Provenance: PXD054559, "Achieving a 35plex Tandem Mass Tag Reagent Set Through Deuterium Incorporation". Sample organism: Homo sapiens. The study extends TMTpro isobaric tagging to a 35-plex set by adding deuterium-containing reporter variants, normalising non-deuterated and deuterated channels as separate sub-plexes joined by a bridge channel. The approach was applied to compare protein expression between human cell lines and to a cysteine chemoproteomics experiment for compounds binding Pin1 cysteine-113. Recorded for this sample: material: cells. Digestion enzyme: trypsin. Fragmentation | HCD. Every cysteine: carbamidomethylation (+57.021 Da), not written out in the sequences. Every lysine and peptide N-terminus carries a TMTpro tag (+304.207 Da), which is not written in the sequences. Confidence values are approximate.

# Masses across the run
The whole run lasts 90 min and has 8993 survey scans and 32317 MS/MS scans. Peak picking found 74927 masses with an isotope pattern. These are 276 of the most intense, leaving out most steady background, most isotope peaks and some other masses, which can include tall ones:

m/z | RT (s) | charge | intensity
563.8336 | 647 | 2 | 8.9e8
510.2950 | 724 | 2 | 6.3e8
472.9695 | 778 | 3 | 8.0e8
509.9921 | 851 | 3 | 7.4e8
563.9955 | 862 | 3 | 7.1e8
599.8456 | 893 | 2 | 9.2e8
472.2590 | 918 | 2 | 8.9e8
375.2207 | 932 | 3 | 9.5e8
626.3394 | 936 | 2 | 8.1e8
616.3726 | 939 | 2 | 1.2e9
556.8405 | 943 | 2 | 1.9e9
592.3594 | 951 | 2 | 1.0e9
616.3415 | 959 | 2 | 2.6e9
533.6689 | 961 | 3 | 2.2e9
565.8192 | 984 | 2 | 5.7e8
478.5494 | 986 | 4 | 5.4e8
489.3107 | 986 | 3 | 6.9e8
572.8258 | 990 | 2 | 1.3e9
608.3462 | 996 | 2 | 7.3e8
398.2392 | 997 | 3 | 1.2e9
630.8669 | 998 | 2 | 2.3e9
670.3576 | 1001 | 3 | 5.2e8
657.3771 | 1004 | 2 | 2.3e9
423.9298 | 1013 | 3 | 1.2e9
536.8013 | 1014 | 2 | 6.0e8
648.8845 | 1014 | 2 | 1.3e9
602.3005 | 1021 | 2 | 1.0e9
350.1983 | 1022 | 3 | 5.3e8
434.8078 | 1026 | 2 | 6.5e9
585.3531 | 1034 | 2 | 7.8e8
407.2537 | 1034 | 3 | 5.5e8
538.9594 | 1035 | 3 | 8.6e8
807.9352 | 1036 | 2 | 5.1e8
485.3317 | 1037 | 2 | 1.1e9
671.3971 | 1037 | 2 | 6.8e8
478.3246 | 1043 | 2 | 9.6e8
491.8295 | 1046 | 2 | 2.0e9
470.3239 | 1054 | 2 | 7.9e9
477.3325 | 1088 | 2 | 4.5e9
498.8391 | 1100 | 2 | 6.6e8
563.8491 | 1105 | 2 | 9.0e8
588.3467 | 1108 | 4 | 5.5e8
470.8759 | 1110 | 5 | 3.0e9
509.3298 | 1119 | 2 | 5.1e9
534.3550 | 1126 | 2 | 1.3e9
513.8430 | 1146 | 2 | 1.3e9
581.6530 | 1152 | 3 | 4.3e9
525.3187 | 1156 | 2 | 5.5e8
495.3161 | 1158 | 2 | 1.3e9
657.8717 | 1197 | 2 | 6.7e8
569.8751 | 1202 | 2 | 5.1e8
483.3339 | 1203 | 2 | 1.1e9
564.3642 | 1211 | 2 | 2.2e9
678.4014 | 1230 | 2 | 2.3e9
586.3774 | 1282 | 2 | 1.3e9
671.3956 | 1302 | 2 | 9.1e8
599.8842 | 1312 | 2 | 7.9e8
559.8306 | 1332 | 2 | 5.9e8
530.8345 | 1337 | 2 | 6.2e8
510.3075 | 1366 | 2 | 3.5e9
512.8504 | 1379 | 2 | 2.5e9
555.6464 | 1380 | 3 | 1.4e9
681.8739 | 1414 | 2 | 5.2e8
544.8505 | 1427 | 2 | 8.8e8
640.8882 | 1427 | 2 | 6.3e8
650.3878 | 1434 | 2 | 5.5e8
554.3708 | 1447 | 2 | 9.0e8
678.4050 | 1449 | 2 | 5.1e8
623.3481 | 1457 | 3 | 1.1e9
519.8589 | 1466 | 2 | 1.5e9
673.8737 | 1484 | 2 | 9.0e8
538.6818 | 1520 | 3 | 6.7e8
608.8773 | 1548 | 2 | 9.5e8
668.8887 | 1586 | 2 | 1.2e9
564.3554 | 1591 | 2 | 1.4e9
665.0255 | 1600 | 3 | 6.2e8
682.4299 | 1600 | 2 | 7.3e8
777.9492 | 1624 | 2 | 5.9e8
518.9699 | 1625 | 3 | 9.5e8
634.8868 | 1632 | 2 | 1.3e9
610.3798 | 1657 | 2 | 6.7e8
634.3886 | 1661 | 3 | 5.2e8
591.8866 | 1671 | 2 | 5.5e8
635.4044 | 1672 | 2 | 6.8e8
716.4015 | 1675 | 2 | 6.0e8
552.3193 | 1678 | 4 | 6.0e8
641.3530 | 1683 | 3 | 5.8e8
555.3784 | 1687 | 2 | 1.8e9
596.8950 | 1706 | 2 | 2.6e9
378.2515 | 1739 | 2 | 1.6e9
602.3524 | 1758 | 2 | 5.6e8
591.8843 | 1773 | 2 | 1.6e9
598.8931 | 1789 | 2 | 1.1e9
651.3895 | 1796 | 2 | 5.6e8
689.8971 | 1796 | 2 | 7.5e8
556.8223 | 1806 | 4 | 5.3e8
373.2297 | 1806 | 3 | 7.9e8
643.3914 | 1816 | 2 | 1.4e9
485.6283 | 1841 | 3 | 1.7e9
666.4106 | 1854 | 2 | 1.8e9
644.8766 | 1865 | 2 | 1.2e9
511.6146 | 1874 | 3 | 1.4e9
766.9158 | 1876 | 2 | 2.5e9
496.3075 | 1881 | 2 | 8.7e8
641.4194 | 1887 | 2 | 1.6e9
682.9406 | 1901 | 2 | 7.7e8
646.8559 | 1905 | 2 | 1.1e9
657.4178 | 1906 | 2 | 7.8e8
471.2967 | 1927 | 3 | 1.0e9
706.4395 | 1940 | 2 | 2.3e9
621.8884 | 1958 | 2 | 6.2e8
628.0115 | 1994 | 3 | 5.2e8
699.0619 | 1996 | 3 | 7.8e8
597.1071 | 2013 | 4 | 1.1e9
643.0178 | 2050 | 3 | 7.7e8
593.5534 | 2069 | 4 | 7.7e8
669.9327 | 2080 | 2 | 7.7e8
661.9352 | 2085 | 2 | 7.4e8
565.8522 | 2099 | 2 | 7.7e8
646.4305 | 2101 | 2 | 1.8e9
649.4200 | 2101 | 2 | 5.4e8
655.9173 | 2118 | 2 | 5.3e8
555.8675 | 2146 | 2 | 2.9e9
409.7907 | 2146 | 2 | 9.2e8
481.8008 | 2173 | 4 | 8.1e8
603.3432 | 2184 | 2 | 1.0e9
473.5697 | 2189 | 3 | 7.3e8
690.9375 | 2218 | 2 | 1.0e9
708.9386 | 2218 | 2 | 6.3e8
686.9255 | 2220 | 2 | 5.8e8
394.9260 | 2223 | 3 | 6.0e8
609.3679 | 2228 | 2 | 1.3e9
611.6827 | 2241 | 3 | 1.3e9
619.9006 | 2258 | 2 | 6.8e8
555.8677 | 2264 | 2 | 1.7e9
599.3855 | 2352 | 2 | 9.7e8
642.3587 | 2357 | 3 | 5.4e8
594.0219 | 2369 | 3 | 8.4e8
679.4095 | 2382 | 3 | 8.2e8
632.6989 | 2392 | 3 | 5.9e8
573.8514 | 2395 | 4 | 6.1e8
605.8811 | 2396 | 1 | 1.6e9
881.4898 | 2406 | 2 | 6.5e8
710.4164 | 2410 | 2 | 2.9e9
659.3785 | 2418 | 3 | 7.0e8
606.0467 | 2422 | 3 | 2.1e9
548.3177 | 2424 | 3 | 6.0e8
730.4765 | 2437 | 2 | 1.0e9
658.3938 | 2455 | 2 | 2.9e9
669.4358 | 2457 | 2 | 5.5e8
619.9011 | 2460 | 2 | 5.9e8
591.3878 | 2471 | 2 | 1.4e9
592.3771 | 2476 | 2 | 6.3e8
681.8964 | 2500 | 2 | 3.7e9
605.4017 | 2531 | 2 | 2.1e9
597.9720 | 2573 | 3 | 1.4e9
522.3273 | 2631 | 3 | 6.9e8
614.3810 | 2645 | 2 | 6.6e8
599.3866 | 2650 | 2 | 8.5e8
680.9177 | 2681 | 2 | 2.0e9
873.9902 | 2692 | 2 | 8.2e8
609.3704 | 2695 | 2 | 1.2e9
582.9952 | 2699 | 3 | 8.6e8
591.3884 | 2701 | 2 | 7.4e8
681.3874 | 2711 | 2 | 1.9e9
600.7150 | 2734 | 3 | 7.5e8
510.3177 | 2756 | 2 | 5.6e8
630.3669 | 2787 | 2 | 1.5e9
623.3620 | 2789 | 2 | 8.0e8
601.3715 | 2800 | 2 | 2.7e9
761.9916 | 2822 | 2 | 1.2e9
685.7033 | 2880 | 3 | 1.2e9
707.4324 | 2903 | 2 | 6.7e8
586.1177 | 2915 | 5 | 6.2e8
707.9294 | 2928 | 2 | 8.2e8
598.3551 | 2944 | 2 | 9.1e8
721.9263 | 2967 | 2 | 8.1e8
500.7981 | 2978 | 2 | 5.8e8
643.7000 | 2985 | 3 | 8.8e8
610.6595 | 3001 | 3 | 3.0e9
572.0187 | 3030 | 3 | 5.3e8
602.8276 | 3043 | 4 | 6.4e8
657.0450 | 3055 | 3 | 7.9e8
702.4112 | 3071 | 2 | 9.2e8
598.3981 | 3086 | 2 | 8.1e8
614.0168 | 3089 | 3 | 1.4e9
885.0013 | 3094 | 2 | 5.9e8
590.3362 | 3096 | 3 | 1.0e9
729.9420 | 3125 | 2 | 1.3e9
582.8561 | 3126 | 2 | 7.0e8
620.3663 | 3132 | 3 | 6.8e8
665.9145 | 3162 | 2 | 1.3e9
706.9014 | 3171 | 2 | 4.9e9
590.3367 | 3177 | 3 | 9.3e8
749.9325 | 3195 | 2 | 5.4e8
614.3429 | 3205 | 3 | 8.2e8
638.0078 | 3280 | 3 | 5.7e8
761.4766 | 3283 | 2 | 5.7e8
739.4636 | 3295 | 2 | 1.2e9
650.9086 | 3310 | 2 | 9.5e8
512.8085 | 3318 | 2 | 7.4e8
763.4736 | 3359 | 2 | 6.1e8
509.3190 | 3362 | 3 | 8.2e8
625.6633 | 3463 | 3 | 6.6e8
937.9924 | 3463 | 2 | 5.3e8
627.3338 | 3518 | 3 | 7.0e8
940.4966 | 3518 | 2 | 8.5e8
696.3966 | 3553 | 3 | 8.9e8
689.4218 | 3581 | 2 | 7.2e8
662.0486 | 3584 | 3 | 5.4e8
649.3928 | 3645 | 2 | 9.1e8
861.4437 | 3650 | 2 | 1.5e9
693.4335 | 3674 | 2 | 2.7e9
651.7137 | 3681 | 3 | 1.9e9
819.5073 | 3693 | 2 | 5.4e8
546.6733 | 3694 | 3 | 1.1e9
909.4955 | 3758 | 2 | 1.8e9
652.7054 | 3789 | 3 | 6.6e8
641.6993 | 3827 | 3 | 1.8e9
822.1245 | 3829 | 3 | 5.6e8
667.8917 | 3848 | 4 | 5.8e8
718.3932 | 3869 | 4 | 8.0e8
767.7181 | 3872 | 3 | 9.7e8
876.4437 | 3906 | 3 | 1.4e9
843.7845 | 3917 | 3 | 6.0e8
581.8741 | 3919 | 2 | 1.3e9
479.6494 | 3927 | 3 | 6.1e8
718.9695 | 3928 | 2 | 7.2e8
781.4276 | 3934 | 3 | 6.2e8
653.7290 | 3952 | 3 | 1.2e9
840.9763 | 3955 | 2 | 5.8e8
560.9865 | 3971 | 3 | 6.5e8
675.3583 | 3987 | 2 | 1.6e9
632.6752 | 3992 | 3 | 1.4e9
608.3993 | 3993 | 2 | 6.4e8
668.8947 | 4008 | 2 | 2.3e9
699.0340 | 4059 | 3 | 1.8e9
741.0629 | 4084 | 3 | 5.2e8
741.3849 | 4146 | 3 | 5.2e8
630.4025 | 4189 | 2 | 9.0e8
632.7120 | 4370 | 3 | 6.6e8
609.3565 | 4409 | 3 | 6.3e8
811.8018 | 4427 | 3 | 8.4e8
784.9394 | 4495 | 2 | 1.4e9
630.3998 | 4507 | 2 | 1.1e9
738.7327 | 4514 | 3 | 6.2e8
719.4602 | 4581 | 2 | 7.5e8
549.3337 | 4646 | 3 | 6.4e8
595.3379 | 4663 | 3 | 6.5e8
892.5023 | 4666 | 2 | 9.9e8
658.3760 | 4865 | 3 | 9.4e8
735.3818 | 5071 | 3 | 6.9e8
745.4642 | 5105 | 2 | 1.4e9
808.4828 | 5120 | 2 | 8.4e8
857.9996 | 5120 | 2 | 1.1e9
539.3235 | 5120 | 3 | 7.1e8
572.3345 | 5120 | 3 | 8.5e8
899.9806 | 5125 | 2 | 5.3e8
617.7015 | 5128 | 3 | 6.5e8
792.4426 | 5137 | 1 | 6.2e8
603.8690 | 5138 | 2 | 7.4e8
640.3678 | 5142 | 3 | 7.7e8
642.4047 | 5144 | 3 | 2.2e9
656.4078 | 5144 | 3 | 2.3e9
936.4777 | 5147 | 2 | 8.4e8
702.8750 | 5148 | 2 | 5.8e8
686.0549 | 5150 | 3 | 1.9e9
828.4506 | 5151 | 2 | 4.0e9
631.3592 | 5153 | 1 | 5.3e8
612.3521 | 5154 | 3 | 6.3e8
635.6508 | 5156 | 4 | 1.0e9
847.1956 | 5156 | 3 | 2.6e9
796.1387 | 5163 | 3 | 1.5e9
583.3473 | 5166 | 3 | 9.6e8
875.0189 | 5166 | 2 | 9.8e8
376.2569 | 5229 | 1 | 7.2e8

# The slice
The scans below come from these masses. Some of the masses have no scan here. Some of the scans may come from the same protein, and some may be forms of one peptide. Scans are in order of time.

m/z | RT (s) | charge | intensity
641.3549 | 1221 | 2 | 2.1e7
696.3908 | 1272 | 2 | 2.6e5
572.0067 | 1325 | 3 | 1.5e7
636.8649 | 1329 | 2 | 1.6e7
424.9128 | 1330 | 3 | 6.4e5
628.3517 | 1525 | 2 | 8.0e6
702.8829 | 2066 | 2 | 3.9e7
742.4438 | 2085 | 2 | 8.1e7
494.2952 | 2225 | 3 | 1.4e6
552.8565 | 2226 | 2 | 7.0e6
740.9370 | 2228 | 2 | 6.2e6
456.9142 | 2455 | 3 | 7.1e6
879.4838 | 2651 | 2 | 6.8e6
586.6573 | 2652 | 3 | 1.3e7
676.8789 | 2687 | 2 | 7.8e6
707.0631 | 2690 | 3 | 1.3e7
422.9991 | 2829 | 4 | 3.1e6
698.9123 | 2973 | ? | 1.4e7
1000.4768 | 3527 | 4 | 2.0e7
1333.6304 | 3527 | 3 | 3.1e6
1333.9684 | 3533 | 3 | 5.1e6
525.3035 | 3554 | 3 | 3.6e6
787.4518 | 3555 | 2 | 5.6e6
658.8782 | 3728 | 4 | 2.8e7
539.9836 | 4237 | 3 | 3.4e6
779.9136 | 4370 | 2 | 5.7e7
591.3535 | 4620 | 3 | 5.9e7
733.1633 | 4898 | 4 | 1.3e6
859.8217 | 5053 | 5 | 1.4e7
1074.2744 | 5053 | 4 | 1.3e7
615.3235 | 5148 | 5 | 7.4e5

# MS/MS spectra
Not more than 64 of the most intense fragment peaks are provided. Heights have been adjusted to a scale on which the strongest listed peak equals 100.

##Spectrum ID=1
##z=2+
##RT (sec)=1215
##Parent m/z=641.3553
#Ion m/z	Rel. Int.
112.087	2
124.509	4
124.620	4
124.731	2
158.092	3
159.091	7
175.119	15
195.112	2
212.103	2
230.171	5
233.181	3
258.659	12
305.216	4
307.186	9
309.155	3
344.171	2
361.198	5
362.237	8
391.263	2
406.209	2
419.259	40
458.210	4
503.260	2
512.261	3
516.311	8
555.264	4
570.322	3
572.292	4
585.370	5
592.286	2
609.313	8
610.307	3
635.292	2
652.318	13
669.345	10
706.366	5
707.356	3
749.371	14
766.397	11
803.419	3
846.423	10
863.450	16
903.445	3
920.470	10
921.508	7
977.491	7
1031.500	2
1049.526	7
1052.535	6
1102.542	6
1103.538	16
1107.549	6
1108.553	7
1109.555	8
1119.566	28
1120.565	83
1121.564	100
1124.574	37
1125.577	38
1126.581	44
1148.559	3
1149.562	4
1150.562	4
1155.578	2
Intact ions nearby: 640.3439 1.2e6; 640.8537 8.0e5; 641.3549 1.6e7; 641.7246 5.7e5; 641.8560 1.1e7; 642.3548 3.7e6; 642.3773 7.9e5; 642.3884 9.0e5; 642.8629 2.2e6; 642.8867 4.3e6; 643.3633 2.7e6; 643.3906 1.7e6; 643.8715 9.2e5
Fragment ions:
- y1, 175.119
- y2, 361.198
- y4, 572.292
- y5, 669.345
- y6, 766.397
- y7, 863.450
- y8, 920.470
- b1, 362.237
- b2, 419.259
- b3, 516.311
- b7, 921.508
- y1-NH3, 158.092
- y2-NH3, 344.171
- y3-NH3, 458.210
- y4-NH3, 555.264
- y5-NH3, 652.318
- y6-NH3, 749.371
- y7-NH3, 846.423
- y8-NH3, 903.445
- a2, 391.263
- internal-PPN, 309.155
- internal-PPPN, 406.209
- internal-PPPPN, 503.260
- internal-PPPNW, 592.286
- immonium R-NH3, 112.087
- immonium W, 159.091
- whole tag, 305.216
Likeliest peptide: GGPPPPNWR [99%]
Source protein: Catenin delta-1 (CTNND1, O60716)

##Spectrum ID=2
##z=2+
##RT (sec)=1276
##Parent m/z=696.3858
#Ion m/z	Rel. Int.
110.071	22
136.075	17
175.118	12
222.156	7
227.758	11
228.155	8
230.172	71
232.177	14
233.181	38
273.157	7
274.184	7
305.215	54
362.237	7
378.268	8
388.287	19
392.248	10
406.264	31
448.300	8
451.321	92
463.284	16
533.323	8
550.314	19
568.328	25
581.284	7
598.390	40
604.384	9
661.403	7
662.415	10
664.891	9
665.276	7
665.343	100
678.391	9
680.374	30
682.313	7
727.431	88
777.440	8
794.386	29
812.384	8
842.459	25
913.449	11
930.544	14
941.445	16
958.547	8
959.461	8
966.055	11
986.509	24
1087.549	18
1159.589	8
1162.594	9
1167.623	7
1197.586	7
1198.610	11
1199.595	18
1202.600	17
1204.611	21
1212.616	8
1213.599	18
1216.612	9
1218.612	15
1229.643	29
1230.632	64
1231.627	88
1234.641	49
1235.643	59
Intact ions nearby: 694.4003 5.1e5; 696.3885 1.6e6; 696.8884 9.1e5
Fragment ions:
- y1, 451.321
- y2, 598.390
- y3, 727.431
- y4, 842.459
- y6, 986.509
- b1, 406.264
- b2, 463.284
- b3, 550.314
- b4, 665.343
- b5, 794.386
- b6, 941.445
- a1, 378.268
- whole tag, 305.215
Likeliest peptide: TGSN[Deamidated]EFK [99%]
Source protein: Mitotic checkpoint protein BUB3 (BUB3, O43684)

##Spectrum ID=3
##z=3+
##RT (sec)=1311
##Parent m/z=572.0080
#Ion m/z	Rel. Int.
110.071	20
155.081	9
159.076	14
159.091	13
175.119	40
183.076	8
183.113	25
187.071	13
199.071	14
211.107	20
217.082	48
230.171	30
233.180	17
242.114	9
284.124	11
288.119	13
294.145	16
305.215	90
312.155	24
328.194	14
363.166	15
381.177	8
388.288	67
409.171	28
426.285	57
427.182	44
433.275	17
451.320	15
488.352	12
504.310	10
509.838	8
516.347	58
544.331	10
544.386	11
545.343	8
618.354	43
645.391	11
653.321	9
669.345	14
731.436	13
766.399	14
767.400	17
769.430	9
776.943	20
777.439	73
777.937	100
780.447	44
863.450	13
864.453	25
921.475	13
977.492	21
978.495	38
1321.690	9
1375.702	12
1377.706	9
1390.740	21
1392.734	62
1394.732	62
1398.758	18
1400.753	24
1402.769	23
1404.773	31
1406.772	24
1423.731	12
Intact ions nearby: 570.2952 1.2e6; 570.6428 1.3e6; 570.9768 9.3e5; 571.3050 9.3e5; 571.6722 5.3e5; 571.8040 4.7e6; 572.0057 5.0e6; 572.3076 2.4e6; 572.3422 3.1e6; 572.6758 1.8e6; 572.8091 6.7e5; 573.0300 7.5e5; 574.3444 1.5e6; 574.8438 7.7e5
Against scan 1, the neutral mass is about 432.31 Da heavier. Shared peaks include that scan's y1, y5, y6 and y7.
Fragment ions:
- y1, 175.119
- y5, 669.345
- y6, 766.399
- y7, 863.450
- y9, 977.492
- b3++, 426.285
- immonium W, 159.091
- whole tag, 305.215
Likeliest peptide: KGGPPPPNWR [90%]
Source protein: Catenin delta-1 (CTNND1, O60716)

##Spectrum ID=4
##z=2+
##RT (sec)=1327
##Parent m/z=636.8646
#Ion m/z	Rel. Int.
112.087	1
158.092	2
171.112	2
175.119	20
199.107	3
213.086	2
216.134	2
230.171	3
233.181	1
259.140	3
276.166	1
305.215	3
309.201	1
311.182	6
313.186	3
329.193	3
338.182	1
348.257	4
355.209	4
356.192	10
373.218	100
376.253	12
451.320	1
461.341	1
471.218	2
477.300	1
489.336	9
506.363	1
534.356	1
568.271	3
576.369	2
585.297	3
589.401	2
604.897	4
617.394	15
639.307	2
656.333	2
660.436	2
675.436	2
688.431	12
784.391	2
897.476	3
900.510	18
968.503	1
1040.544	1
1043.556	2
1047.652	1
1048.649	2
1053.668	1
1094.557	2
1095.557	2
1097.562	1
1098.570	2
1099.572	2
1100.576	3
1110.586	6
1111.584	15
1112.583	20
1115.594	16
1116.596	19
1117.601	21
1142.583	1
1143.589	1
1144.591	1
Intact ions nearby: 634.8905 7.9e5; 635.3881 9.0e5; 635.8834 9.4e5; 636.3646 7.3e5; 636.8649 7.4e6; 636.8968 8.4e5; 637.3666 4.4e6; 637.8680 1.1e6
Fragment ions:
- y1, 175.119
- y2, 276.166
- y3, 373.218
- y5, 585.297
- y6, 656.333
- y7, 784.391
- y8, 897.476
- b1, 376.253
- b2, 489.336
- b3, 617.394
- b4, 688.431
- b6, 900.510
- y1-NH3, 158.092
- y2-NH3, 259.140
- y3-H2O, 355.209
- y3-NH3, 356.192
- y4-NH3, 471.218
- y5-NH3, 568.271
- y6-NH3, 639.307
- a1, 348.257
- a2, 461.341
- a3, 589.401
- a4, 660.436
- internal-PT-CO, 171.112
- internal-PT, 199.107
- internal-PD, 213.086
- internal-LQA, 313.186
- immonium R-NH3, 112.087
- whole tag, 305.215
Likeliest peptide: ALQAPDPTR [99%]
Source protein: Iron-sulfur cluster co-chaperone protein HscB (HSCB, Q8IWL3)

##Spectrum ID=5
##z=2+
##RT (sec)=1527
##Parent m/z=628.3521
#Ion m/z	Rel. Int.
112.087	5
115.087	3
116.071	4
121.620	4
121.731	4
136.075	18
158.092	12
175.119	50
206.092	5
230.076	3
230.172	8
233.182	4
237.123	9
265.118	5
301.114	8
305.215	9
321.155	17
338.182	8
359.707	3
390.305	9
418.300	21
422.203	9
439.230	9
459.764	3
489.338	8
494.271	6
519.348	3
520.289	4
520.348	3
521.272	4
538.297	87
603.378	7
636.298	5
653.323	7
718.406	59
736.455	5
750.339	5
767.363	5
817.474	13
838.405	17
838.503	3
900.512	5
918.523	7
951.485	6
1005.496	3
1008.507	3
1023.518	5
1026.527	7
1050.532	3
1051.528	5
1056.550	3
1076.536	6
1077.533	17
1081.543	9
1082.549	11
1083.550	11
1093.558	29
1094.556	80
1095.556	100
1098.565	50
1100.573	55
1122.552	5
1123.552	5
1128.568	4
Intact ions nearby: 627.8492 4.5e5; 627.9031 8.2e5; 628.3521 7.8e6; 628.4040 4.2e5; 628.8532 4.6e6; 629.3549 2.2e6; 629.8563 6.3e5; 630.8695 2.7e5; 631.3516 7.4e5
Fragment ions:
- y1, 175.119
- y2, 338.182
- y3, 439.230
- y4, 538.297
- y5, 653.323
- y6, 767.363
- y7, 838.405
- b1, 418.300
- b2, 489.338
- b3, 603.378
- b4, 718.406
- b5, 817.474
- b6, 918.523
- y1-NH3, 158.092
- y2-NH3, 321.155
- y3-NH3, 422.203
- y4-H2O, 520.289
- y4-NH3, 521.272
- y5-NH3, 636.298
- y6-NH3, 750.339
- b6-H2O, 900.512
- a1, 390.305
- internal-ND, 230.076
- internal-TY-CO, 237.123
- internal-TY, 265.118
- internal-AND, 301.114
- immonium R-NH3, 112.087
- immonium Y, 136.075
- whole tag, 305.215
Likeliest peptide: LANDVTYR [99%]
Source protein: DNA-binding protein SMUBP-2 (IGHMBP2, P38935)

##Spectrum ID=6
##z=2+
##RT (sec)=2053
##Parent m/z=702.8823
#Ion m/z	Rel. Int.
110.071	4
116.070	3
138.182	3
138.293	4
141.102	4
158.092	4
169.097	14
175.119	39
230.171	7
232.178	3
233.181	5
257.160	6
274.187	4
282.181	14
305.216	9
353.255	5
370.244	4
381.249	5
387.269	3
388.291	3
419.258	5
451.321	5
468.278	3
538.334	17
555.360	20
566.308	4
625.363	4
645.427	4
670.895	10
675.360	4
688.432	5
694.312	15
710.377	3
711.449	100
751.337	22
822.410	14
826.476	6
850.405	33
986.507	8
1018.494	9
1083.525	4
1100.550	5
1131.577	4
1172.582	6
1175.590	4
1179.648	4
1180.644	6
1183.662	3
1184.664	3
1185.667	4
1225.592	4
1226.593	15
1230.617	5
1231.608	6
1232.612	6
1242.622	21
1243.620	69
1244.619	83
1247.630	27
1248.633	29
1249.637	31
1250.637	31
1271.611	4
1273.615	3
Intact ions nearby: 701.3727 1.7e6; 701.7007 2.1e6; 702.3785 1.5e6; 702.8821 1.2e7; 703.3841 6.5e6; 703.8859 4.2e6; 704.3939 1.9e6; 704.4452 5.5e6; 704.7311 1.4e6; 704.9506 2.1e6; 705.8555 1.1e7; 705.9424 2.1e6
Fragment ions:
- y1, 175.119
- y2, 274.187
- y3, 387.269
- y5, 555.360
- y7, 711.449
- y8, 826.476
- y9, 986.507
- b1, 419.258
- b3, 694.312
- b4, 751.337
- b5, 850.405
- b7, 1018.494
- b8, 1131.577
- y1-NH3, 158.092
- y2-NH3, 257.160
- y3-NH3, 370.244
- y5-NH3, 538.334
- a5, 822.410
- internal-PAL, 282.181
- internal-VPAL, 381.249
- whole tag, 305.216
Likeliest peptide: NCDGVPALVR [99%]
Source protein: Catenin delta-1 (CTNND1, O60716)

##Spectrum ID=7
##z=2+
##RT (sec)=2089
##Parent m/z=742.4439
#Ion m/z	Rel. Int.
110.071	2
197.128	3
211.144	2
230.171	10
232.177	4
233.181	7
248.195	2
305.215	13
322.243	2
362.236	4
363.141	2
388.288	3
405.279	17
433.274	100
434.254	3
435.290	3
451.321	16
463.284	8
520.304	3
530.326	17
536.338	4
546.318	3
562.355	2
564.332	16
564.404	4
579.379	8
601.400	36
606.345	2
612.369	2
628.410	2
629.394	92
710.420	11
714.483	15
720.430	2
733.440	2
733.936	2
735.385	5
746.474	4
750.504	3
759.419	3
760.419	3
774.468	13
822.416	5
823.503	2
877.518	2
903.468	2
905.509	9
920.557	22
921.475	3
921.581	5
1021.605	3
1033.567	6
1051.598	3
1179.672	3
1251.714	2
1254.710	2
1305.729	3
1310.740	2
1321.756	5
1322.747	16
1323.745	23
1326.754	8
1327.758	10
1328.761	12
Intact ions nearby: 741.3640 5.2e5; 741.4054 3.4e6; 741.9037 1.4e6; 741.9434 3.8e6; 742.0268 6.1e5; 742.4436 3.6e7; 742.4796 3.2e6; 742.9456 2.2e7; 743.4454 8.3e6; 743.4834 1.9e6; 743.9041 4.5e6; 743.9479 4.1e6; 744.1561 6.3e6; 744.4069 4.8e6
Fragment ions:
- y1, 451.321
- y2, 579.379
- y3, 710.420
- y4, 823.503
- y5, 920.557
- y6, 1021.605
- b1, 362.236
- b2, 463.284
- b3, 564.332
- b5, 774.468
- b6, 905.509
- b7, 1033.567
- y2-NH3, 562.355
- b3-H2O, 546.318
- a2, 435.290
- a3, 536.338
- a5, 746.474
- a6, 877.518
- precursor-H2O++, 733.440
- precursor-NH3++, 733.936
- whole tag, 305.215
Likeliest peptide: GTTPLMQK [99%]
Source protein: a variant or close relative of Catenin delta-1 (CTNND1, O60716)

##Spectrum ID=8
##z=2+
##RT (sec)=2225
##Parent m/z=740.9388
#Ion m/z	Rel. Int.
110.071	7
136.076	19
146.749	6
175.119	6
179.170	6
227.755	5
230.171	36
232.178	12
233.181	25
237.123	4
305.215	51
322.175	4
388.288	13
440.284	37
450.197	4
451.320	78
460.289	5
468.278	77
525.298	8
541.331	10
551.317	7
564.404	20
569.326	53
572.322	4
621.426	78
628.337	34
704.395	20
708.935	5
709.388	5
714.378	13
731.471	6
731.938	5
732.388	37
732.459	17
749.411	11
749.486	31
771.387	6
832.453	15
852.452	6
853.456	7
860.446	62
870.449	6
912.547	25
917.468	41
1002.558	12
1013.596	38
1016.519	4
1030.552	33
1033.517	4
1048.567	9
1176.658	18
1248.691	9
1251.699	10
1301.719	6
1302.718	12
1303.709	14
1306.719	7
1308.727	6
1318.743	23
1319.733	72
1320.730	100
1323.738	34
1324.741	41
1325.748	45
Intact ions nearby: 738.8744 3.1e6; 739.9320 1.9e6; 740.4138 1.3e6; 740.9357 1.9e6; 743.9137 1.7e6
Fragment ions:
- y1, 451.320
- y2, 564.404
- y3, 621.426
- y4, 749.486
- y5, 912.547
- y6, 1013.596
- b1, 468.278
- b2, 569.326
- b3, 732.388
- b4, 860.446
- b5, 917.468
- b6, 1030.552
- y4-H2O, 731.471
- y4-NH3, 732.459
- b2-H2O, 551.317
- b3-H2O, 714.378
- a1, 440.284
- a2, 541.331
- a3, 704.395
- a4, 832.453
- a6, 1002.558
- precursor-H2O++, 731.938
- internal-TYQG, 450.197
- immonium Y, 136.076
- whole tag, 305.215
Likeliest peptide: YTYQGLK [99%]
Source protein: Signal transducer and activator of transcription 2 (STAT2, P52630)

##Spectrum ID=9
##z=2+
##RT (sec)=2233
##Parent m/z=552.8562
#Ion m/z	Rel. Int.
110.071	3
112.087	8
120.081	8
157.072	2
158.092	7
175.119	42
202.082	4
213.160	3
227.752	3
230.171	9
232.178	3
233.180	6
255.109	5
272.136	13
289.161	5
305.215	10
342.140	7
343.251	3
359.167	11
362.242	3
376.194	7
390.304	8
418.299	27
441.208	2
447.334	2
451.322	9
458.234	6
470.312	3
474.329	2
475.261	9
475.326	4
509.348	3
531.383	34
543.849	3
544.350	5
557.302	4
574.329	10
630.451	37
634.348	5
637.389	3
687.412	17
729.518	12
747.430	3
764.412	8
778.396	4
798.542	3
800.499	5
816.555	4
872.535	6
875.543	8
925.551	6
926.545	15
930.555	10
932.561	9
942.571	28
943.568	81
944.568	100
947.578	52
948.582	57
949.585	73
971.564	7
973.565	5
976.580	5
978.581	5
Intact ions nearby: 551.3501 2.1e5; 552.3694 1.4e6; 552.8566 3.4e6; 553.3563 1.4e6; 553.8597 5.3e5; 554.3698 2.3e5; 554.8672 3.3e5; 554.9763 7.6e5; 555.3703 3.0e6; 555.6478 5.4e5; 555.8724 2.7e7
Fragment ions:
- y1, 175.119
- y2, 289.161
- y3, 376.194
- y4, 475.261
- y5, 574.329
- y6, 687.412
- b1, 418.299
- b2, 531.383
- b3, 630.451
- b4, 729.518
- b5, 816.555
- y1-NH3, 158.092
- y2-NH3, 272.136
- y3-NH3, 359.167
- y4-NH3, 458.234
- y5-NH3, 557.302
- b5-H2O, 798.542
- a1, 390.304
- precursor-H2O++, 543.849
- immonium R-NH3, 112.087
- whole tag, 305.215
Likeliest peptide: LIVVSNR [99%]
Source protein: Signal transducer and activator of transcription 2 (STAT2, P52630)

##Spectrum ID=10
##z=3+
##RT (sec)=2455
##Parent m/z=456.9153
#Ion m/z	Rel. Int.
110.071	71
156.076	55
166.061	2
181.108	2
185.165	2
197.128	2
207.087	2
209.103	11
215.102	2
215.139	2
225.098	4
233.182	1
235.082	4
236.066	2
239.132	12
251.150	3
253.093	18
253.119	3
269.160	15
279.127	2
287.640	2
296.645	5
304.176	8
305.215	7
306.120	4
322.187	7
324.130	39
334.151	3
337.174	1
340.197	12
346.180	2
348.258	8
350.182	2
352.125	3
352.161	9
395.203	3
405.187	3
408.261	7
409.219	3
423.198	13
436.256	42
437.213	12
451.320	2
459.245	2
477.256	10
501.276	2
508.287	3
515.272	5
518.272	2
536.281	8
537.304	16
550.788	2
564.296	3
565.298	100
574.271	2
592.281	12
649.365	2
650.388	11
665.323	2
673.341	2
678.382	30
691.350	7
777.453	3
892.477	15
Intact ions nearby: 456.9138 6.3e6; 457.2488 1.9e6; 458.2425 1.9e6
Fragment ions:
- y1, 156.076
- y2, 269.160
- y3, 340.197
- y4, 477.256
- y4++, 239.132
- y5, 592.281
- y5++, 296.645
- y6, 691.350
- y6++, 346.180
- b1, 436.256
- b2, 565.298
- b3, 678.382
- b4, 777.453
- b5, 892.477
- b6++, 515.272
- b7++, 550.788
- y2-H2O, 251.150
- y3-H2O, 322.187
- y4-H2O, 459.245
- y5-H2O, 574.271
- y5-H2O++, 287.640
- y6-H2O, 673.341
- y6-H2O++, 337.174
- a1, 408.261
- a2, 537.304
- a3, 650.388
- internal-HA-CO, 181.108
- internal-HA, 209.103
- internal-VD, 215.102
- internal-DH-CO, 225.098
- internal-DH, 253.093
- internal-DHA, 324.130
- internal-VDH, 352.161
- internal-VDHA, 423.198
- internal-DHAL, 437.213
- immonium H, 110.071
- whole tag, 305.215
Likeliest peptide: MEIVDHALH [99%]
Source protein: Catenin delta-1 (CTNND1, O60716)

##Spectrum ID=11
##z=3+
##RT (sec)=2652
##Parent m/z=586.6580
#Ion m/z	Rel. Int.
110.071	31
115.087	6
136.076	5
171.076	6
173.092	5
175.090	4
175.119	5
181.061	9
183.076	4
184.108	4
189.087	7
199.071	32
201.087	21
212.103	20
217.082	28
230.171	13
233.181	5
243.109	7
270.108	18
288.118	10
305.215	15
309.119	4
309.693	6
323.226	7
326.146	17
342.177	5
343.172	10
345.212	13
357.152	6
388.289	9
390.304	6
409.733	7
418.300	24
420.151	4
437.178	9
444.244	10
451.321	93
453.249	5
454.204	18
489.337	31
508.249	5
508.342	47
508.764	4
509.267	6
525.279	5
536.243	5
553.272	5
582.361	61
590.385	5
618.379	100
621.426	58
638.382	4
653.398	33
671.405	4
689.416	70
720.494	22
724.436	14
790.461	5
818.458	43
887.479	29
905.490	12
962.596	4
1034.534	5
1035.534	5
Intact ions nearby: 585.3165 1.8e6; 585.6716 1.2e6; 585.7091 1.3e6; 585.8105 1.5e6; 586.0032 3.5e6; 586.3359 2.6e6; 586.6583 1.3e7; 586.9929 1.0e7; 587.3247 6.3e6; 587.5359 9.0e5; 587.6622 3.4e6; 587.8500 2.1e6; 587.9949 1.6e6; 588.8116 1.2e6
Fragment ions:
- y1, 451.321
- y2, 582.361
- y3, 653.398
- y4, 724.436
- b1, 418.300
- b2, 489.337
- b3, 618.379
- b4, 689.416
- b5, 818.458
- b6, 905.490
- b7, 1034.534
- b4-H2O, 671.405
- b6-H2O, 887.479
- a1, 390.304
- a3, 590.385
- a5, 790.461
- internal-AE-CO, 173.092
- internal-AE-H2O, 183.076
- internal-ES-CO, 189.087
- internal-ES-H2O, 199.071
- internal-AE, 201.087
- internal-ES, 217.082
- internal-AES-H2O, 270.108
- internal-AES, 288.118
- whole tag, 305.215
- b7 isotope, 1035.534
Likeliest peptide: LAEAESEAAMK [99%]
Source protein: Iron-sulfur cluster co-chaperone protein HscB (HSCB, Q8IWL3)

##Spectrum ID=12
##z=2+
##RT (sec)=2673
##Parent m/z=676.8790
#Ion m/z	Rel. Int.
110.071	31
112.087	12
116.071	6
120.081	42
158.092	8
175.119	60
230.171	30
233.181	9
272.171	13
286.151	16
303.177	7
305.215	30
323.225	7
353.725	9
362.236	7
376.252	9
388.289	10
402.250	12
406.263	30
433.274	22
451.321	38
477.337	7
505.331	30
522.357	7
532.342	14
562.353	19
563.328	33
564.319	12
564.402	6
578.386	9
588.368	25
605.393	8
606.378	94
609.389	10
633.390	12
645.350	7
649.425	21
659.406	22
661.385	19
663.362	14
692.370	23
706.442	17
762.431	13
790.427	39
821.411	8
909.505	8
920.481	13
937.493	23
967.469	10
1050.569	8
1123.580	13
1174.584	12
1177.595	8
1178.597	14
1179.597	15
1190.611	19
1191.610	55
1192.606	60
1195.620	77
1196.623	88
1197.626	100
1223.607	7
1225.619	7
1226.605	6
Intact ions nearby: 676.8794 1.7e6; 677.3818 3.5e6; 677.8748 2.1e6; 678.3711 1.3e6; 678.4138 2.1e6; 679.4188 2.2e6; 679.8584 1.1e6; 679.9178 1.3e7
Fragment ions:
- y1, 175.119
- y2, 303.177
- y4, 563.328
- y5, 692.370
- y6, 821.411
- y7, 920.481
- b1, 433.274
- b2, 532.342
- b3, 661.385
- b4, 790.427
- b5, 937.493
- b6, 1050.569
- y1-NH3, 158.092
- y2-NH3, 286.151
- a3, 633.390
- a4, 762.431
- a5, 909.505
- immonium R-NH3, 112.087
- immonium F, 120.081
- whole tag, 305.215
Likeliest peptide: QVEEFLQR [99%]
Source protein: Serine/threonine-protein kinase Nek1 (NEK1, Q96PY6)

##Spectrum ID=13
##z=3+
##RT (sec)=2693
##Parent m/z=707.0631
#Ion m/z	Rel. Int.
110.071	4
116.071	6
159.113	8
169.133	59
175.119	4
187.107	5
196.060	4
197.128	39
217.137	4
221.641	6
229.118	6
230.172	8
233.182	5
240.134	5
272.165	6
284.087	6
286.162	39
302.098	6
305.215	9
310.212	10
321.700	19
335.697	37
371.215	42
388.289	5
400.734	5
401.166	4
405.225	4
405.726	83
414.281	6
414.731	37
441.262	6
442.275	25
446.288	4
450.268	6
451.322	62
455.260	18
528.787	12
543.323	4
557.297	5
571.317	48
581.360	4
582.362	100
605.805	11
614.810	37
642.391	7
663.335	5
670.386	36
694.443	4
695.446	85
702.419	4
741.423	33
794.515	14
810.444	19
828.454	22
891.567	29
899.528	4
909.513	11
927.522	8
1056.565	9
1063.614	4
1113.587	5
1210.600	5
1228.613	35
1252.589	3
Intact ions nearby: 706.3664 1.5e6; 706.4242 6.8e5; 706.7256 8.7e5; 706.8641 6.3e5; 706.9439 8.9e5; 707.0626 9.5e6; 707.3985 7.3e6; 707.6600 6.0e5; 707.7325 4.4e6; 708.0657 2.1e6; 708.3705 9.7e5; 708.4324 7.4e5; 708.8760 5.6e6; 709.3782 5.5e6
Fragment ions:
- y1, 451.322
- y2, 582.362
- y3, 695.446
- y4, 794.515
- y5, 891.567
- y5++, 446.288
- y7, 1063.614
- b1, 442.275
- b1++, 221.641
- b2, 571.317
- b2++, 286.162
- b3, 670.386
- b3++, 335.697
- b4, 741.423
- b4++, 371.215
- b5, 828.454
- b5++, 414.731
- b6, 927.522
- b7, 1056.565
- b7++, 528.787
- b8, 1113.587
- b8++, 557.297
- b9, 1228.613
- b9++, 614.810
- b10++, 663.335
- b5-H2O, 810.444
- b5-H2O++, 405.726
- b6-H2O, 909.513
- b6-H2O++, 455.260
- b9-H2O, 1210.600
- b9-H2O++, 605.805
- a1, 414.281
- a2, 543.323
- a3, 642.391
- a6, 899.528
- internal-SV-CO, 159.113
- internal-PV-CO, 169.133
- internal-SV, 187.107
- internal-PV, 197.128
- internal-EV, 229.118
- internal-EGD-H2O, 284.087
- internal-EGD, 302.098
- internal-PVI, 310.212
- internal-VEGD, 401.166
- immonium H, 110.071
- whole tag, 305.215
Likeliest peptide: HEVASVEGDPVIMK [99%]
Source protein: Nondiscriminating glutamyl-tRNA synthetase EARS2, mitochondrial (EARS2, Q5JPH6)

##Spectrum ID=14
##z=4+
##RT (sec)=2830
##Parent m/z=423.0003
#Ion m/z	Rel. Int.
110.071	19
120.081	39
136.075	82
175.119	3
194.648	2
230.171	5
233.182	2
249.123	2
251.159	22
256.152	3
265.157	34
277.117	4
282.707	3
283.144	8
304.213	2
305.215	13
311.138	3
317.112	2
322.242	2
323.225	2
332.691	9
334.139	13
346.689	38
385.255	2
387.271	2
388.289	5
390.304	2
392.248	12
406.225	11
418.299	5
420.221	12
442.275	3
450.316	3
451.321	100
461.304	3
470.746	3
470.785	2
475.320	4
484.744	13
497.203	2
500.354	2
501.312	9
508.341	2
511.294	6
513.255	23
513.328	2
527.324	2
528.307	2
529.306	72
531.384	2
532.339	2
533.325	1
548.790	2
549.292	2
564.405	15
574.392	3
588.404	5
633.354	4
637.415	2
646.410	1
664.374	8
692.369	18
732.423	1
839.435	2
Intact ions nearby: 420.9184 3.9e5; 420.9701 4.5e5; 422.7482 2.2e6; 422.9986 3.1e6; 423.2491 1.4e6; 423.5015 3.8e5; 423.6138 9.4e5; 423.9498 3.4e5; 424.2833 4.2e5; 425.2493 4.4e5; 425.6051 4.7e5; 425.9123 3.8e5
Fragment ions:
- y1, 451.321
- y2, 564.405
- y2++, 282.707
- b1, 392.248
- b2, 529.306
- b2++, 265.157
- b3, 692.369
- b3++, 346.689
- b4, 839.435
- b4++, 420.221
- b5++, 484.744
- b6++, 513.255
- b2-H2O, 511.294
- b2-H2O++, 256.152
- a2, 501.312
- a3, 664.374
- internal-FE-CO, 249.123
- internal-FE, 277.117
- internal-YF-CO, 283.144
- internal-YF, 311.138
- internal-FEG, 334.139
- internal-YFEG, 497.203
- immonium H, 110.071
- immonium F, 120.081
- immonium Y, 136.075
- whole tag, 305.215
Likeliest peptide: SHYFEGVLK via the M+1 peak [99%]
Source protein: 5'-AMP-activated protein kinase subunit gamma-1 (PRKAG1, P54619)

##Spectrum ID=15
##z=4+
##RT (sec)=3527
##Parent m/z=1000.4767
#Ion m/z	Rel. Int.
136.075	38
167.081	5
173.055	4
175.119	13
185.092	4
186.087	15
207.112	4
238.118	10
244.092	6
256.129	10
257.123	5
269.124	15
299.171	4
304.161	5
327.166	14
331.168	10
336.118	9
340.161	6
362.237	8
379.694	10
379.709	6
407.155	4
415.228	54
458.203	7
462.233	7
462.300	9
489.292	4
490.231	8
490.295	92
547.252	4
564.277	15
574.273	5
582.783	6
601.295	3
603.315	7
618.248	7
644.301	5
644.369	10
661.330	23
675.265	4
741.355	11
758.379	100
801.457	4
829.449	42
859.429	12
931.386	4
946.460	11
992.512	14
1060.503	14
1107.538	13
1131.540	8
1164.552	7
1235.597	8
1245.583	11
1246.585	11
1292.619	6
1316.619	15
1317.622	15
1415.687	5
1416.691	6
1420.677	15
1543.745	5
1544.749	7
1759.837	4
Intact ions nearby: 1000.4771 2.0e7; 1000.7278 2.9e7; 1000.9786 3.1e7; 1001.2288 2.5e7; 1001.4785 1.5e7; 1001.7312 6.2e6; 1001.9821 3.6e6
Fragment ions:
- y1, 175.119
- y2, 304.161
- y4, 564.277
- y5, 661.330
- y5++, 331.168
- y6, 758.379
- y6++, 379.694
- y7, 859.429
- y8, 946.460
- y9, 1060.503
- y10, 1131.540
- y11, 1245.583
- y12, 1316.619
- y13, 1415.687
- y15, 1543.745
- b1, 362.237
- b2, 490.295
- b4, 644.369
- b6, 829.449
- b7, 992.512
- b8, 1107.538
- b9, 1164.552
- b10, 1235.597
- b11, 1292.619
- b12, 1420.677
- y4-NH3, 547.252
- y5-NH3, 644.301
- y6-NH3, 741.355
- a2, 462.300
- a6, 801.457
- internal-PS-H2O, 167.081
- internal-DG, 173.055
- internal-PS, 185.092
- internal-NA, 186.087
- internal-PSA-H2O, 238.118
- internal-DGA, 244.092
- internal-PSA, 256.129
- internal-AGQ, 257.123
- internal-PGN, 269.124
- internal-GAVA, 299.171
- internal-PSAA, 327.166
- internal-YDG, 336.118
- internal-PGNA, 340.161
- internal-AYDG, 407.155
- internal-PSAAY, 490.231
- internal-PSAAYL, 603.315
- internal-PGNAYD, 618.248
- immonium Y, 136.075
- y11 isotope, 1246.585
- y12 isotope, 1317.622
- y13 isotope, 1416.691
- y15 isotope, 1544.749
Likeliest peptide: GQPGNAYDGAGQPSAAYLSMSQGAVANANSTPPPYER [99%]
Source protein: RNA-binding protein 14 (RBM14, Q96PK6)

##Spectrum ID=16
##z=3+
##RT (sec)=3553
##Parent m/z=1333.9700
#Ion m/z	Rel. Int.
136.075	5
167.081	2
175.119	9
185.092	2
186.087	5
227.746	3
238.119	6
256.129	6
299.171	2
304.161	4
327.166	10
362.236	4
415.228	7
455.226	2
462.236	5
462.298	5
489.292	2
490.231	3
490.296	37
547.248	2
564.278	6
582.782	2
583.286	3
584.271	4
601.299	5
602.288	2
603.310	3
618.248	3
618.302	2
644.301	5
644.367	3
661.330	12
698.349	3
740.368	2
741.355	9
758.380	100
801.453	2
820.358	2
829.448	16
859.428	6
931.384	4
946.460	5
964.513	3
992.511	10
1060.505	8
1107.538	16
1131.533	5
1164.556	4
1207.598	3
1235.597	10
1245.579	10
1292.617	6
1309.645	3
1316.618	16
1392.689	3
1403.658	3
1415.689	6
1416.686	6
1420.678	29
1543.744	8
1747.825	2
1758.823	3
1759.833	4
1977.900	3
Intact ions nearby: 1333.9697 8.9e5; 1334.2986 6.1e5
Fragment ions:
- y1, 175.119
- y2, 304.161
- y4, 564.278
- y5, 661.330
- y6, 758.380
- y7, 859.428
- y8, 946.460
- y9, 1060.505
- y10, 1131.533
- y11, 1245.579
- y12, 1316.618
- y13, 1415.689
- y15, 1543.744
- y17, 1758.823
- b1, 362.236
- b2, 490.296
- b4, 644.367
- b6, 829.448
- b7, 992.511
- b8, 1107.538
- b9, 1164.556
- b10, 1235.597
- b11, 1292.617
- b12, 1420.678
- y4-NH3, 547.248
- y5-NH3, 644.301
- y6-H2O, 740.368
- y6-NH3, 741.355
- b12-NH3, 1403.658
- a2, 462.298
- a6, 801.453
- a7, 964.513
- a10, 1207.598
- a12, 1392.689
- internal-PS-H2O, 167.081
- internal-PS, 185.092
- internal-NA, 186.087
- internal-PSA-H2O, 238.119
- internal-PSA, 256.129
- internal-GAVA, 299.171
- internal-PSAA, 327.166
- internal-PPPY, 455.226
- internal-PSAAY, 490.231
- internal-PPPYE, 584.271
- internal-PSAAYL, 603.310
- internal-PGNAYD, 618.248
- immonium Y, 136.075
- y13 isotope, 1416.686
- y17 isotope, 1759.833
Likeliest peptide: GQPGNAYDGAGQPSAAYLSMSQGAVANANSTPPPYER via the M+1 peak [90%]; or GQPGNAYDGAGQPSAAYLSMSQ[Deamidated]GAVANANSTPPPYER [5%]
Source protein: RNA-binding protein 14 (RBM14, Q96PK6)

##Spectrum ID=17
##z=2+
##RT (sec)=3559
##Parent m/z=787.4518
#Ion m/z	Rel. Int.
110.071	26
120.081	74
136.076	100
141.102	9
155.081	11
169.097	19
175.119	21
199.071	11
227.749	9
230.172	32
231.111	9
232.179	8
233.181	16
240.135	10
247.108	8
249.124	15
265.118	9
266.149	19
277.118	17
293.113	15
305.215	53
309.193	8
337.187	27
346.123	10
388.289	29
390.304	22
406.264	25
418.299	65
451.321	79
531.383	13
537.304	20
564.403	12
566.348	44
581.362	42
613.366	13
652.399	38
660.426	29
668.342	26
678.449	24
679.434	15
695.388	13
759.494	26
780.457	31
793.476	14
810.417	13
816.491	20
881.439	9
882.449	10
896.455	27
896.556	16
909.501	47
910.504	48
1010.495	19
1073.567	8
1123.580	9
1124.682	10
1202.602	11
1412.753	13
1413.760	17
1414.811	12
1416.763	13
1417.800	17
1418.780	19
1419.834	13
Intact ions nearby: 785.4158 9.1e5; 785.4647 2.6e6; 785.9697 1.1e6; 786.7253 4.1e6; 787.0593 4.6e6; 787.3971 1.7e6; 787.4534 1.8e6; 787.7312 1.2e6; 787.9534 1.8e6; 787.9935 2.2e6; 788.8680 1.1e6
Fragment ions:
- y1, 451.321
- y2, 564.403
- y3, 678.449
- y4, 793.476
- b1, 406.264
- b2, 537.304
- b3, 668.342
- b5, 896.455
- b6, 1010.495
- b7, 1123.580
- whole tag, 305.215
Likeliest peptide: TMMIDNLK [99%]
Source protein: Progesterone-induced-blocking factor 1 (PIBF1, Q8WXW3)

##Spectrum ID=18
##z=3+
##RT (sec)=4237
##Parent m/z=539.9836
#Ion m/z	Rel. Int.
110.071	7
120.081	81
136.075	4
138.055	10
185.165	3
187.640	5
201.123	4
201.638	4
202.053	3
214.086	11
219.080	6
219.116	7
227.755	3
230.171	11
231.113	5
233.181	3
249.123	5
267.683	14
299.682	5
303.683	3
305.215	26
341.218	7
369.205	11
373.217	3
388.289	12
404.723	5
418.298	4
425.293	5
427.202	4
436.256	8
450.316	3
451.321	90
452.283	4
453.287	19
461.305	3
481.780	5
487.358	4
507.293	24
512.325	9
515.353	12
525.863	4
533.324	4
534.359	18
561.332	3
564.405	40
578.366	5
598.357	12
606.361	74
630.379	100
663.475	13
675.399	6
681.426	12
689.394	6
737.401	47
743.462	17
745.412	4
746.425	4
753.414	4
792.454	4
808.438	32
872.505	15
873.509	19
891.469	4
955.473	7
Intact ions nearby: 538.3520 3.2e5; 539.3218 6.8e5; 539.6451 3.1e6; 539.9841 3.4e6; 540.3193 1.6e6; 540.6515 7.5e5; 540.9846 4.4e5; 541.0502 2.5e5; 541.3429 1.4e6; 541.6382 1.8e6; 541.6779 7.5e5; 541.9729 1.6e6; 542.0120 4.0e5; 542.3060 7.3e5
Fragment ions:
- y1, 451.321
- y2, 564.405
- y3, 663.475
- b1, 436.256
- b2, 507.293
- b3, 606.361
- b4, 737.401
- b5, 808.438
- b6, 955.473
- a3, 578.366
- whole tag, 305.215
Likeliest peptide: MAVMAM[Oxidation]VIK [99%]
Source protein: 5'-deoxynucleotidase HDDC2 (HDDC2, Q7Z4H3)

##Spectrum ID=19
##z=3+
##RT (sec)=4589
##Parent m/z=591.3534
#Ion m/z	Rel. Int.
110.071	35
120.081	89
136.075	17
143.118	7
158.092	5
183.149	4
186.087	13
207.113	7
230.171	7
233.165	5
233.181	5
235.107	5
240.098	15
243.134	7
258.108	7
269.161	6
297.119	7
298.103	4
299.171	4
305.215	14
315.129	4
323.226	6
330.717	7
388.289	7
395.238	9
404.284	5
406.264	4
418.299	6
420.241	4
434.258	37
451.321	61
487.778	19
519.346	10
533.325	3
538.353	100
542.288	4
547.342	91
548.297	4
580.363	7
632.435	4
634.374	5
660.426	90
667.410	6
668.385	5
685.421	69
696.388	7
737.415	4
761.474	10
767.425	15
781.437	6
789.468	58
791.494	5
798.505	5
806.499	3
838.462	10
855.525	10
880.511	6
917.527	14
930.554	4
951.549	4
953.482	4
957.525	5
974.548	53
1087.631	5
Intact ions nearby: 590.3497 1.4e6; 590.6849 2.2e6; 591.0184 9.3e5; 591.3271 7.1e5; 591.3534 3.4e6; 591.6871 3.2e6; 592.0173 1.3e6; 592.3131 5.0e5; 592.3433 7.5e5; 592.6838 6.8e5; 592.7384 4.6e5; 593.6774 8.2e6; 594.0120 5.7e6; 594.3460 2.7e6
Fragment ions:
- y1, 451.321
- y2, 538.353
- y3, 685.421
- y4, 798.505
- y5, 855.525
- b1, 434.258
- b2, 547.342
- b3, 660.426
- b4, 789.468
- b5, 917.527
- b6, 974.548
- b7, 1087.631
- y3-H2O, 667.410
- b6-NH3, 957.525
- a1, 406.264
- a2, 519.346
- a3, 632.435
- a4, 761.474
- internal-QG-CO, 158.092
- internal-QG, 186.087
- internal-FS-CO, 207.113
- internal-FS, 235.107
- internal-EQ-H2O, 240.098
- internal-LE, 243.134
- internal-EQ, 258.108
- internal-EQG-H2O, 297.119
- internal-QGL, 299.171
- internal-EQG, 315.129
- immonium F, 120.081
- whole tag, 305.215
Likeliest peptide: EILEQGLFSK [99%]
Source protein: Protein HTATIP2 (HTATIP2, Q9BUP3)

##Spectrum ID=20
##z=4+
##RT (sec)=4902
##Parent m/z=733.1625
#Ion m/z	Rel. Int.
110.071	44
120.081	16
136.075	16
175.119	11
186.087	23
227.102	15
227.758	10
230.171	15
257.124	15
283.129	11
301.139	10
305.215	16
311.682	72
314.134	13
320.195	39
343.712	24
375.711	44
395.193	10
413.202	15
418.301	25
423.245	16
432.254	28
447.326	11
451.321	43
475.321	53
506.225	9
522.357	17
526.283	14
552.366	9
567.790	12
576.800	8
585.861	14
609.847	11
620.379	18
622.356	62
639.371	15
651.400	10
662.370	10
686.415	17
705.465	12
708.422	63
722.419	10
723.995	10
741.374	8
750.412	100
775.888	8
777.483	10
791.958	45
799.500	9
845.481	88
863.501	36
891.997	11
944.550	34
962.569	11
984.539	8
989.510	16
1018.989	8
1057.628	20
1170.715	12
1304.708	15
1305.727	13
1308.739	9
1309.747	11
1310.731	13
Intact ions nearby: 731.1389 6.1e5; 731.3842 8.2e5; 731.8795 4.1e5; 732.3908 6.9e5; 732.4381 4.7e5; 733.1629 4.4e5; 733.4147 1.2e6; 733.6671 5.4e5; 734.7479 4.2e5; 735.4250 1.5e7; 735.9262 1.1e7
Fragment ions:
- y1, 451.321
- y2, 522.357
- y3, 651.400
- y4, 708.422
- y5, 845.481
- y5++, 423.245
- y6, 944.550
- y7, 1057.628
- y8, 1170.715
- y8++, 585.861
- y12++, 791.958
- y14++, 891.997
- y16++, 984.539
- b2, 475.321
- b3, 622.356
- b4, 750.412
- b5, 863.501
- b6, 962.569
- b4-CH4SO, 686.415
- b5-CH4SO, 799.500
- a2, 447.326
- a4, 722.419
- internal-GQ, 186.087
- internal-EP, 227.102
- internal-GQA, 257.124
- internal-PES, 314.134
- internal-PESV, 413.202
- internal-PESVL, 526.283
- internal-PESVLL, 639.371
- immonium H, 110.071
- whole tag, 305.215
Likeliest peptide: GIM[Oxidation]QLVGQAEPESVLLVHGEAK [99%]
Source protein: Integrator complex subunit 11 (INTS11, Q5TA45)

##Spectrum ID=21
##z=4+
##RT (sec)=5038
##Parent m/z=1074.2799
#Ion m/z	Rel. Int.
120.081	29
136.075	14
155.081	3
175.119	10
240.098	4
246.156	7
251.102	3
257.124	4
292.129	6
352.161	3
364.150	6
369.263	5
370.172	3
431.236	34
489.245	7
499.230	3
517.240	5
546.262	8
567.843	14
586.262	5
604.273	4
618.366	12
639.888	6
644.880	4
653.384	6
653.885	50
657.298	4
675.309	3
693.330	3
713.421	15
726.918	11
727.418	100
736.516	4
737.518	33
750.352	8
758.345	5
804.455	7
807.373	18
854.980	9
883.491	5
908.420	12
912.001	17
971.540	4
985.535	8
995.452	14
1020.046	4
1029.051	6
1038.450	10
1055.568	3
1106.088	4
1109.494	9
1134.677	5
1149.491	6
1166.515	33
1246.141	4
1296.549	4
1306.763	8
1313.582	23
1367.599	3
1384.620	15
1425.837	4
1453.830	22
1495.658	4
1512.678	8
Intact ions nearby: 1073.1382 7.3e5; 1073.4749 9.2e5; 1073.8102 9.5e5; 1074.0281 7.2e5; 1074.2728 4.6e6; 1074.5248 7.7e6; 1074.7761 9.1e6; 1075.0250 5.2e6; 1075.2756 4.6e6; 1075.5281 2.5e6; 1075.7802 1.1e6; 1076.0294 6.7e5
Fragment ions:
- y1, 175.119
- y2, 246.156
- y4, 431.236
- y5, 546.262
- y6, 693.330
- y7, 750.352
- y8, 807.373
- y9, 908.420
- y10, 995.452
- y11, 1109.494
- y12, 1166.515
- y13, 1313.582
- y13++, 657.298
- y14, 1384.620
- y15, 1512.678
- b1, 737.518
- b1++, 369.263
- b6, 1134.677
- b6++, 567.843
- b7++, 618.366
- b8, 1306.763
- b8++, 653.885
- b9, 1453.830
- b9++, 727.418
- b11++, 804.455
- b12++, 854.980
- b13++, 883.491
- b14++, 912.001
- b15++, 985.535
- b16++, 1029.051
- b20++, 1246.141
- y12-NH3, 1149.491
- y13-NH3, 1296.549
- y14-NH3, 1367.599
- y15-NH3, 1495.658
- b8-H2O++, 644.880
- b16-H2O++, 1020.046
- b17-H2O++, 1055.568
- b18-H2O++, 1106.088
- a9, 1425.837
- internal-PG, 155.081
- internal-QQ, 257.124
- internal-YQ, 292.129
- internal-TFD, 364.150
- internal-PGTGG, 370.172
- internal-PGTGGF, 517.240
- immonium F, 120.081
- immonium Y, 136.075
Likeliest peptide: KPGAGDTAFPGTGGFSATFDYQQAFGNSTGGFDGQAR [90%]
Source protein: RNA-binding protein 14 (RBM14, Q96PK6)

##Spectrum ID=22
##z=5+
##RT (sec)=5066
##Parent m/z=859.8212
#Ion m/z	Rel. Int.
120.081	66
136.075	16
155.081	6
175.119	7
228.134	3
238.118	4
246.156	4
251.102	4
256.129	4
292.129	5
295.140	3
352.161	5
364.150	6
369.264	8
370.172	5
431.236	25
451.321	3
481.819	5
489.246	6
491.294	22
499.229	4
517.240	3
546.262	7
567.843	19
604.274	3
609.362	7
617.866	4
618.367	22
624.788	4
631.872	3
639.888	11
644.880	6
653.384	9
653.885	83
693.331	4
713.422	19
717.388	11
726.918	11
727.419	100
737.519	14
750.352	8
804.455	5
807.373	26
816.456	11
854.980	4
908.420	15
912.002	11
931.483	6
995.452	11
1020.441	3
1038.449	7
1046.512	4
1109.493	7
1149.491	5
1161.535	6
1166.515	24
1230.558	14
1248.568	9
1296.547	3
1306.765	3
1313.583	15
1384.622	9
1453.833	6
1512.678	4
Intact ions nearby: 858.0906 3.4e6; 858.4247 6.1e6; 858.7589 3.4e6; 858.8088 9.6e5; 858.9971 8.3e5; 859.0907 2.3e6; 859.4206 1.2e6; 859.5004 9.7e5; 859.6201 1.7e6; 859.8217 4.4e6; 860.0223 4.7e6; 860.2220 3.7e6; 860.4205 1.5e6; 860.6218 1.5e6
Fragment ions:
- y1, 175.119
- y2, 246.156
- y4, 431.236
- y5, 546.262
- y6, 693.331
- y7, 750.352
- y8, 807.373
- y9, 908.420
- y10, 995.452
- y11, 1109.493
- y12, 1166.515
- y13, 1313.583
- y14, 1384.622
- y15, 1512.678
- b1, 737.519
- b1++, 369.264
- b4++, 481.819
- b6++, 567.843
- b7++, 618.367
- b8, 1306.765
- b8++, 653.885
- b9, 1453.833
- b9++, 727.419
- b11++, 804.455
- b12++, 854.980
- b14++, 912.002
- y12-NH3, 1149.491
- y13-NH3, 1296.547
- b7-H2O++, 609.362
- b8-H2O++, 644.880
- internal-PG, 155.081
- internal-PGT-H2O, 238.118
- internal-PGT, 256.129
- internal-YQ, 292.129
- internal-TFD, 364.150
- internal-PGTGG, 370.172
- internal-PGTGGF, 517.240
- immonium F, 120.081
- immonium Y, 136.075
Likeliest peptide: KPGAGDTAFPGTGGFSATFDYQQAFGNSTGGFDGQAR via the M+1 peak [98%]
Source protein: RNA-binding protein 14 (RBM14, Q96PK6)

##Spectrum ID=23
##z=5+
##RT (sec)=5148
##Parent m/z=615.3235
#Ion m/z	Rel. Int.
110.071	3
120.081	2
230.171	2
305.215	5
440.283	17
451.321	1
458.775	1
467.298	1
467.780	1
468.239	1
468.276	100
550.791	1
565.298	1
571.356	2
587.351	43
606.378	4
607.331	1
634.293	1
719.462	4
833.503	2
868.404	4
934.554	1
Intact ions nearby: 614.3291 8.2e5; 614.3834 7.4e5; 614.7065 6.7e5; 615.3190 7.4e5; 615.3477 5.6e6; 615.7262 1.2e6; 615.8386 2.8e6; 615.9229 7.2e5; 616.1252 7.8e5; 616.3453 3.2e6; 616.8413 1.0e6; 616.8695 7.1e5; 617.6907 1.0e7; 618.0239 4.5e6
Fragment ions:
- y5, 634.293
- y7, 868.404
- b2, 565.298
- b7++, 550.791
- b8++, 607.331
- immonium H, 110.071
- whole tag, 305.215
Likeliest peptide: MEIVDHALHALTDEVIIPHSGWER [60%]
Source protein: Catenin delta-1 (CTNND1, O60716), if the peptide is right

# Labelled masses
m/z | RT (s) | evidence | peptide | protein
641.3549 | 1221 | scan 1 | GGPPPPNWR | CTNND1
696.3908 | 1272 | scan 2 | TGSN[Deamidated]EFK | BUB3
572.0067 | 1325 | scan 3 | KGGPPPPNWR | CTNND1
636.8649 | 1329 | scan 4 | ALQAPDPTR | HSCB
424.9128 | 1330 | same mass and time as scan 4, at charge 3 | ALQAPDPTR | HSCB
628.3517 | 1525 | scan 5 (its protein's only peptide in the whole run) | LANDVTYR | IGHMBP2 (rests on one peptide)
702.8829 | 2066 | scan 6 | NCDGVPALVR | CTNND1
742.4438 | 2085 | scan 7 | GTTPLMQK | a variant or close relative of CTNND1
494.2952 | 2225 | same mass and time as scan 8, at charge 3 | YTYQGLK | STAT2
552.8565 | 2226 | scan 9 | LIVVSNR | STAT2
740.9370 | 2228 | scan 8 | YTYQGLK | STAT2
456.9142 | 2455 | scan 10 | MEIVDHALH | CTNND1
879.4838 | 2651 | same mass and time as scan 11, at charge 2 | LAEAESEAAMK | HSCB
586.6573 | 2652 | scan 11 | LAEAESEAAMK | HSCB
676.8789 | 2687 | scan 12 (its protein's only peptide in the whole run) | QVEEFLQR | NEK1 (rests on one peptide)
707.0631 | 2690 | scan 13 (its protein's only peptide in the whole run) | HEVASVEGDPVIMK | EARS2 (rests on one peptide)
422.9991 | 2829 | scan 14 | SHYFEGVLK via the M+1 peak | PRKAG1
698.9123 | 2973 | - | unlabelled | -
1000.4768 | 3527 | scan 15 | GQPGNAYDGAGQPSAAYLSMSQGAVANANSTPPPYER | RBM14
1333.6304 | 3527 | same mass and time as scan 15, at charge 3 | GQPGNAYDGAGQPSAAYLSMSQGAVANANSTPPPYER | RBM14
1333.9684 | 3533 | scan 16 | GQPGNAYDGAGQPSAAYLSMSQGAVANANSTPPPYER via the M+1 peak | RBM14
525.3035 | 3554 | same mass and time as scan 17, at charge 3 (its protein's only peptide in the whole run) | TMMIDNLK | PIBF1 (rests on one peptide)
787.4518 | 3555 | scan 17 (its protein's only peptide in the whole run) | TMMIDNLK | PIBF1 (rests on one peptide)
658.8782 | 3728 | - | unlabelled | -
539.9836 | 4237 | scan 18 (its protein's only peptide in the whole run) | MAVMAM[Oxidation]VIK | HDDC2 (rests on one peptide)
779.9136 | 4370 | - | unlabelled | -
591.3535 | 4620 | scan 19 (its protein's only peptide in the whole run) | EILEQGLFSK | HTATIP2 (rests on one peptide)
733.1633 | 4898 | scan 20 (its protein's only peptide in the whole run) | GIM[Oxidation]QLVGQAEPESVLLVHGEAK | INTS11 (rests on one peptide)
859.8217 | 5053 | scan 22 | KPGAGDTAFPGTGGFSATFDYQQAFGNSTGGFDGQAR via the M+1 peak | RBM14
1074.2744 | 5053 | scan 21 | KPGAGDTAFPGTGGFSATFDYQQAFGNSTGGFDGQAR | RBM14
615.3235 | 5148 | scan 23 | MEIVDHALHALTDEVIIPHSGWER (uncertain) | CTNND1, if the peptide is right

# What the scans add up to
- Scans 1, 3, 6, 7 and 10: 5 peptides of Catenin delta-1 (CTNND1, O60716) or of its close relatives. Scan 23 may belong here too.
- Scans 4 and 11: 2 peptides of Iron-sulfur cluster co-chaperone protein HscB (HSCB, Q8IWL3). These scans cover residues 63-71 and 172-182 of its 235 residues.
- Scans 8 and 9: 2 peptides of Signal transducer and activator of transcription 2 (STAT2, P52630). These scans cover residues 437-443 and 695-701 of its 851 residues.
- Scans 15, 16, 21 and 22: 2 peptides of RNA-binding protein 14 (RBM14, Q96PK6). These scans cover residues 167-203 and 542-578 of its 669 residues.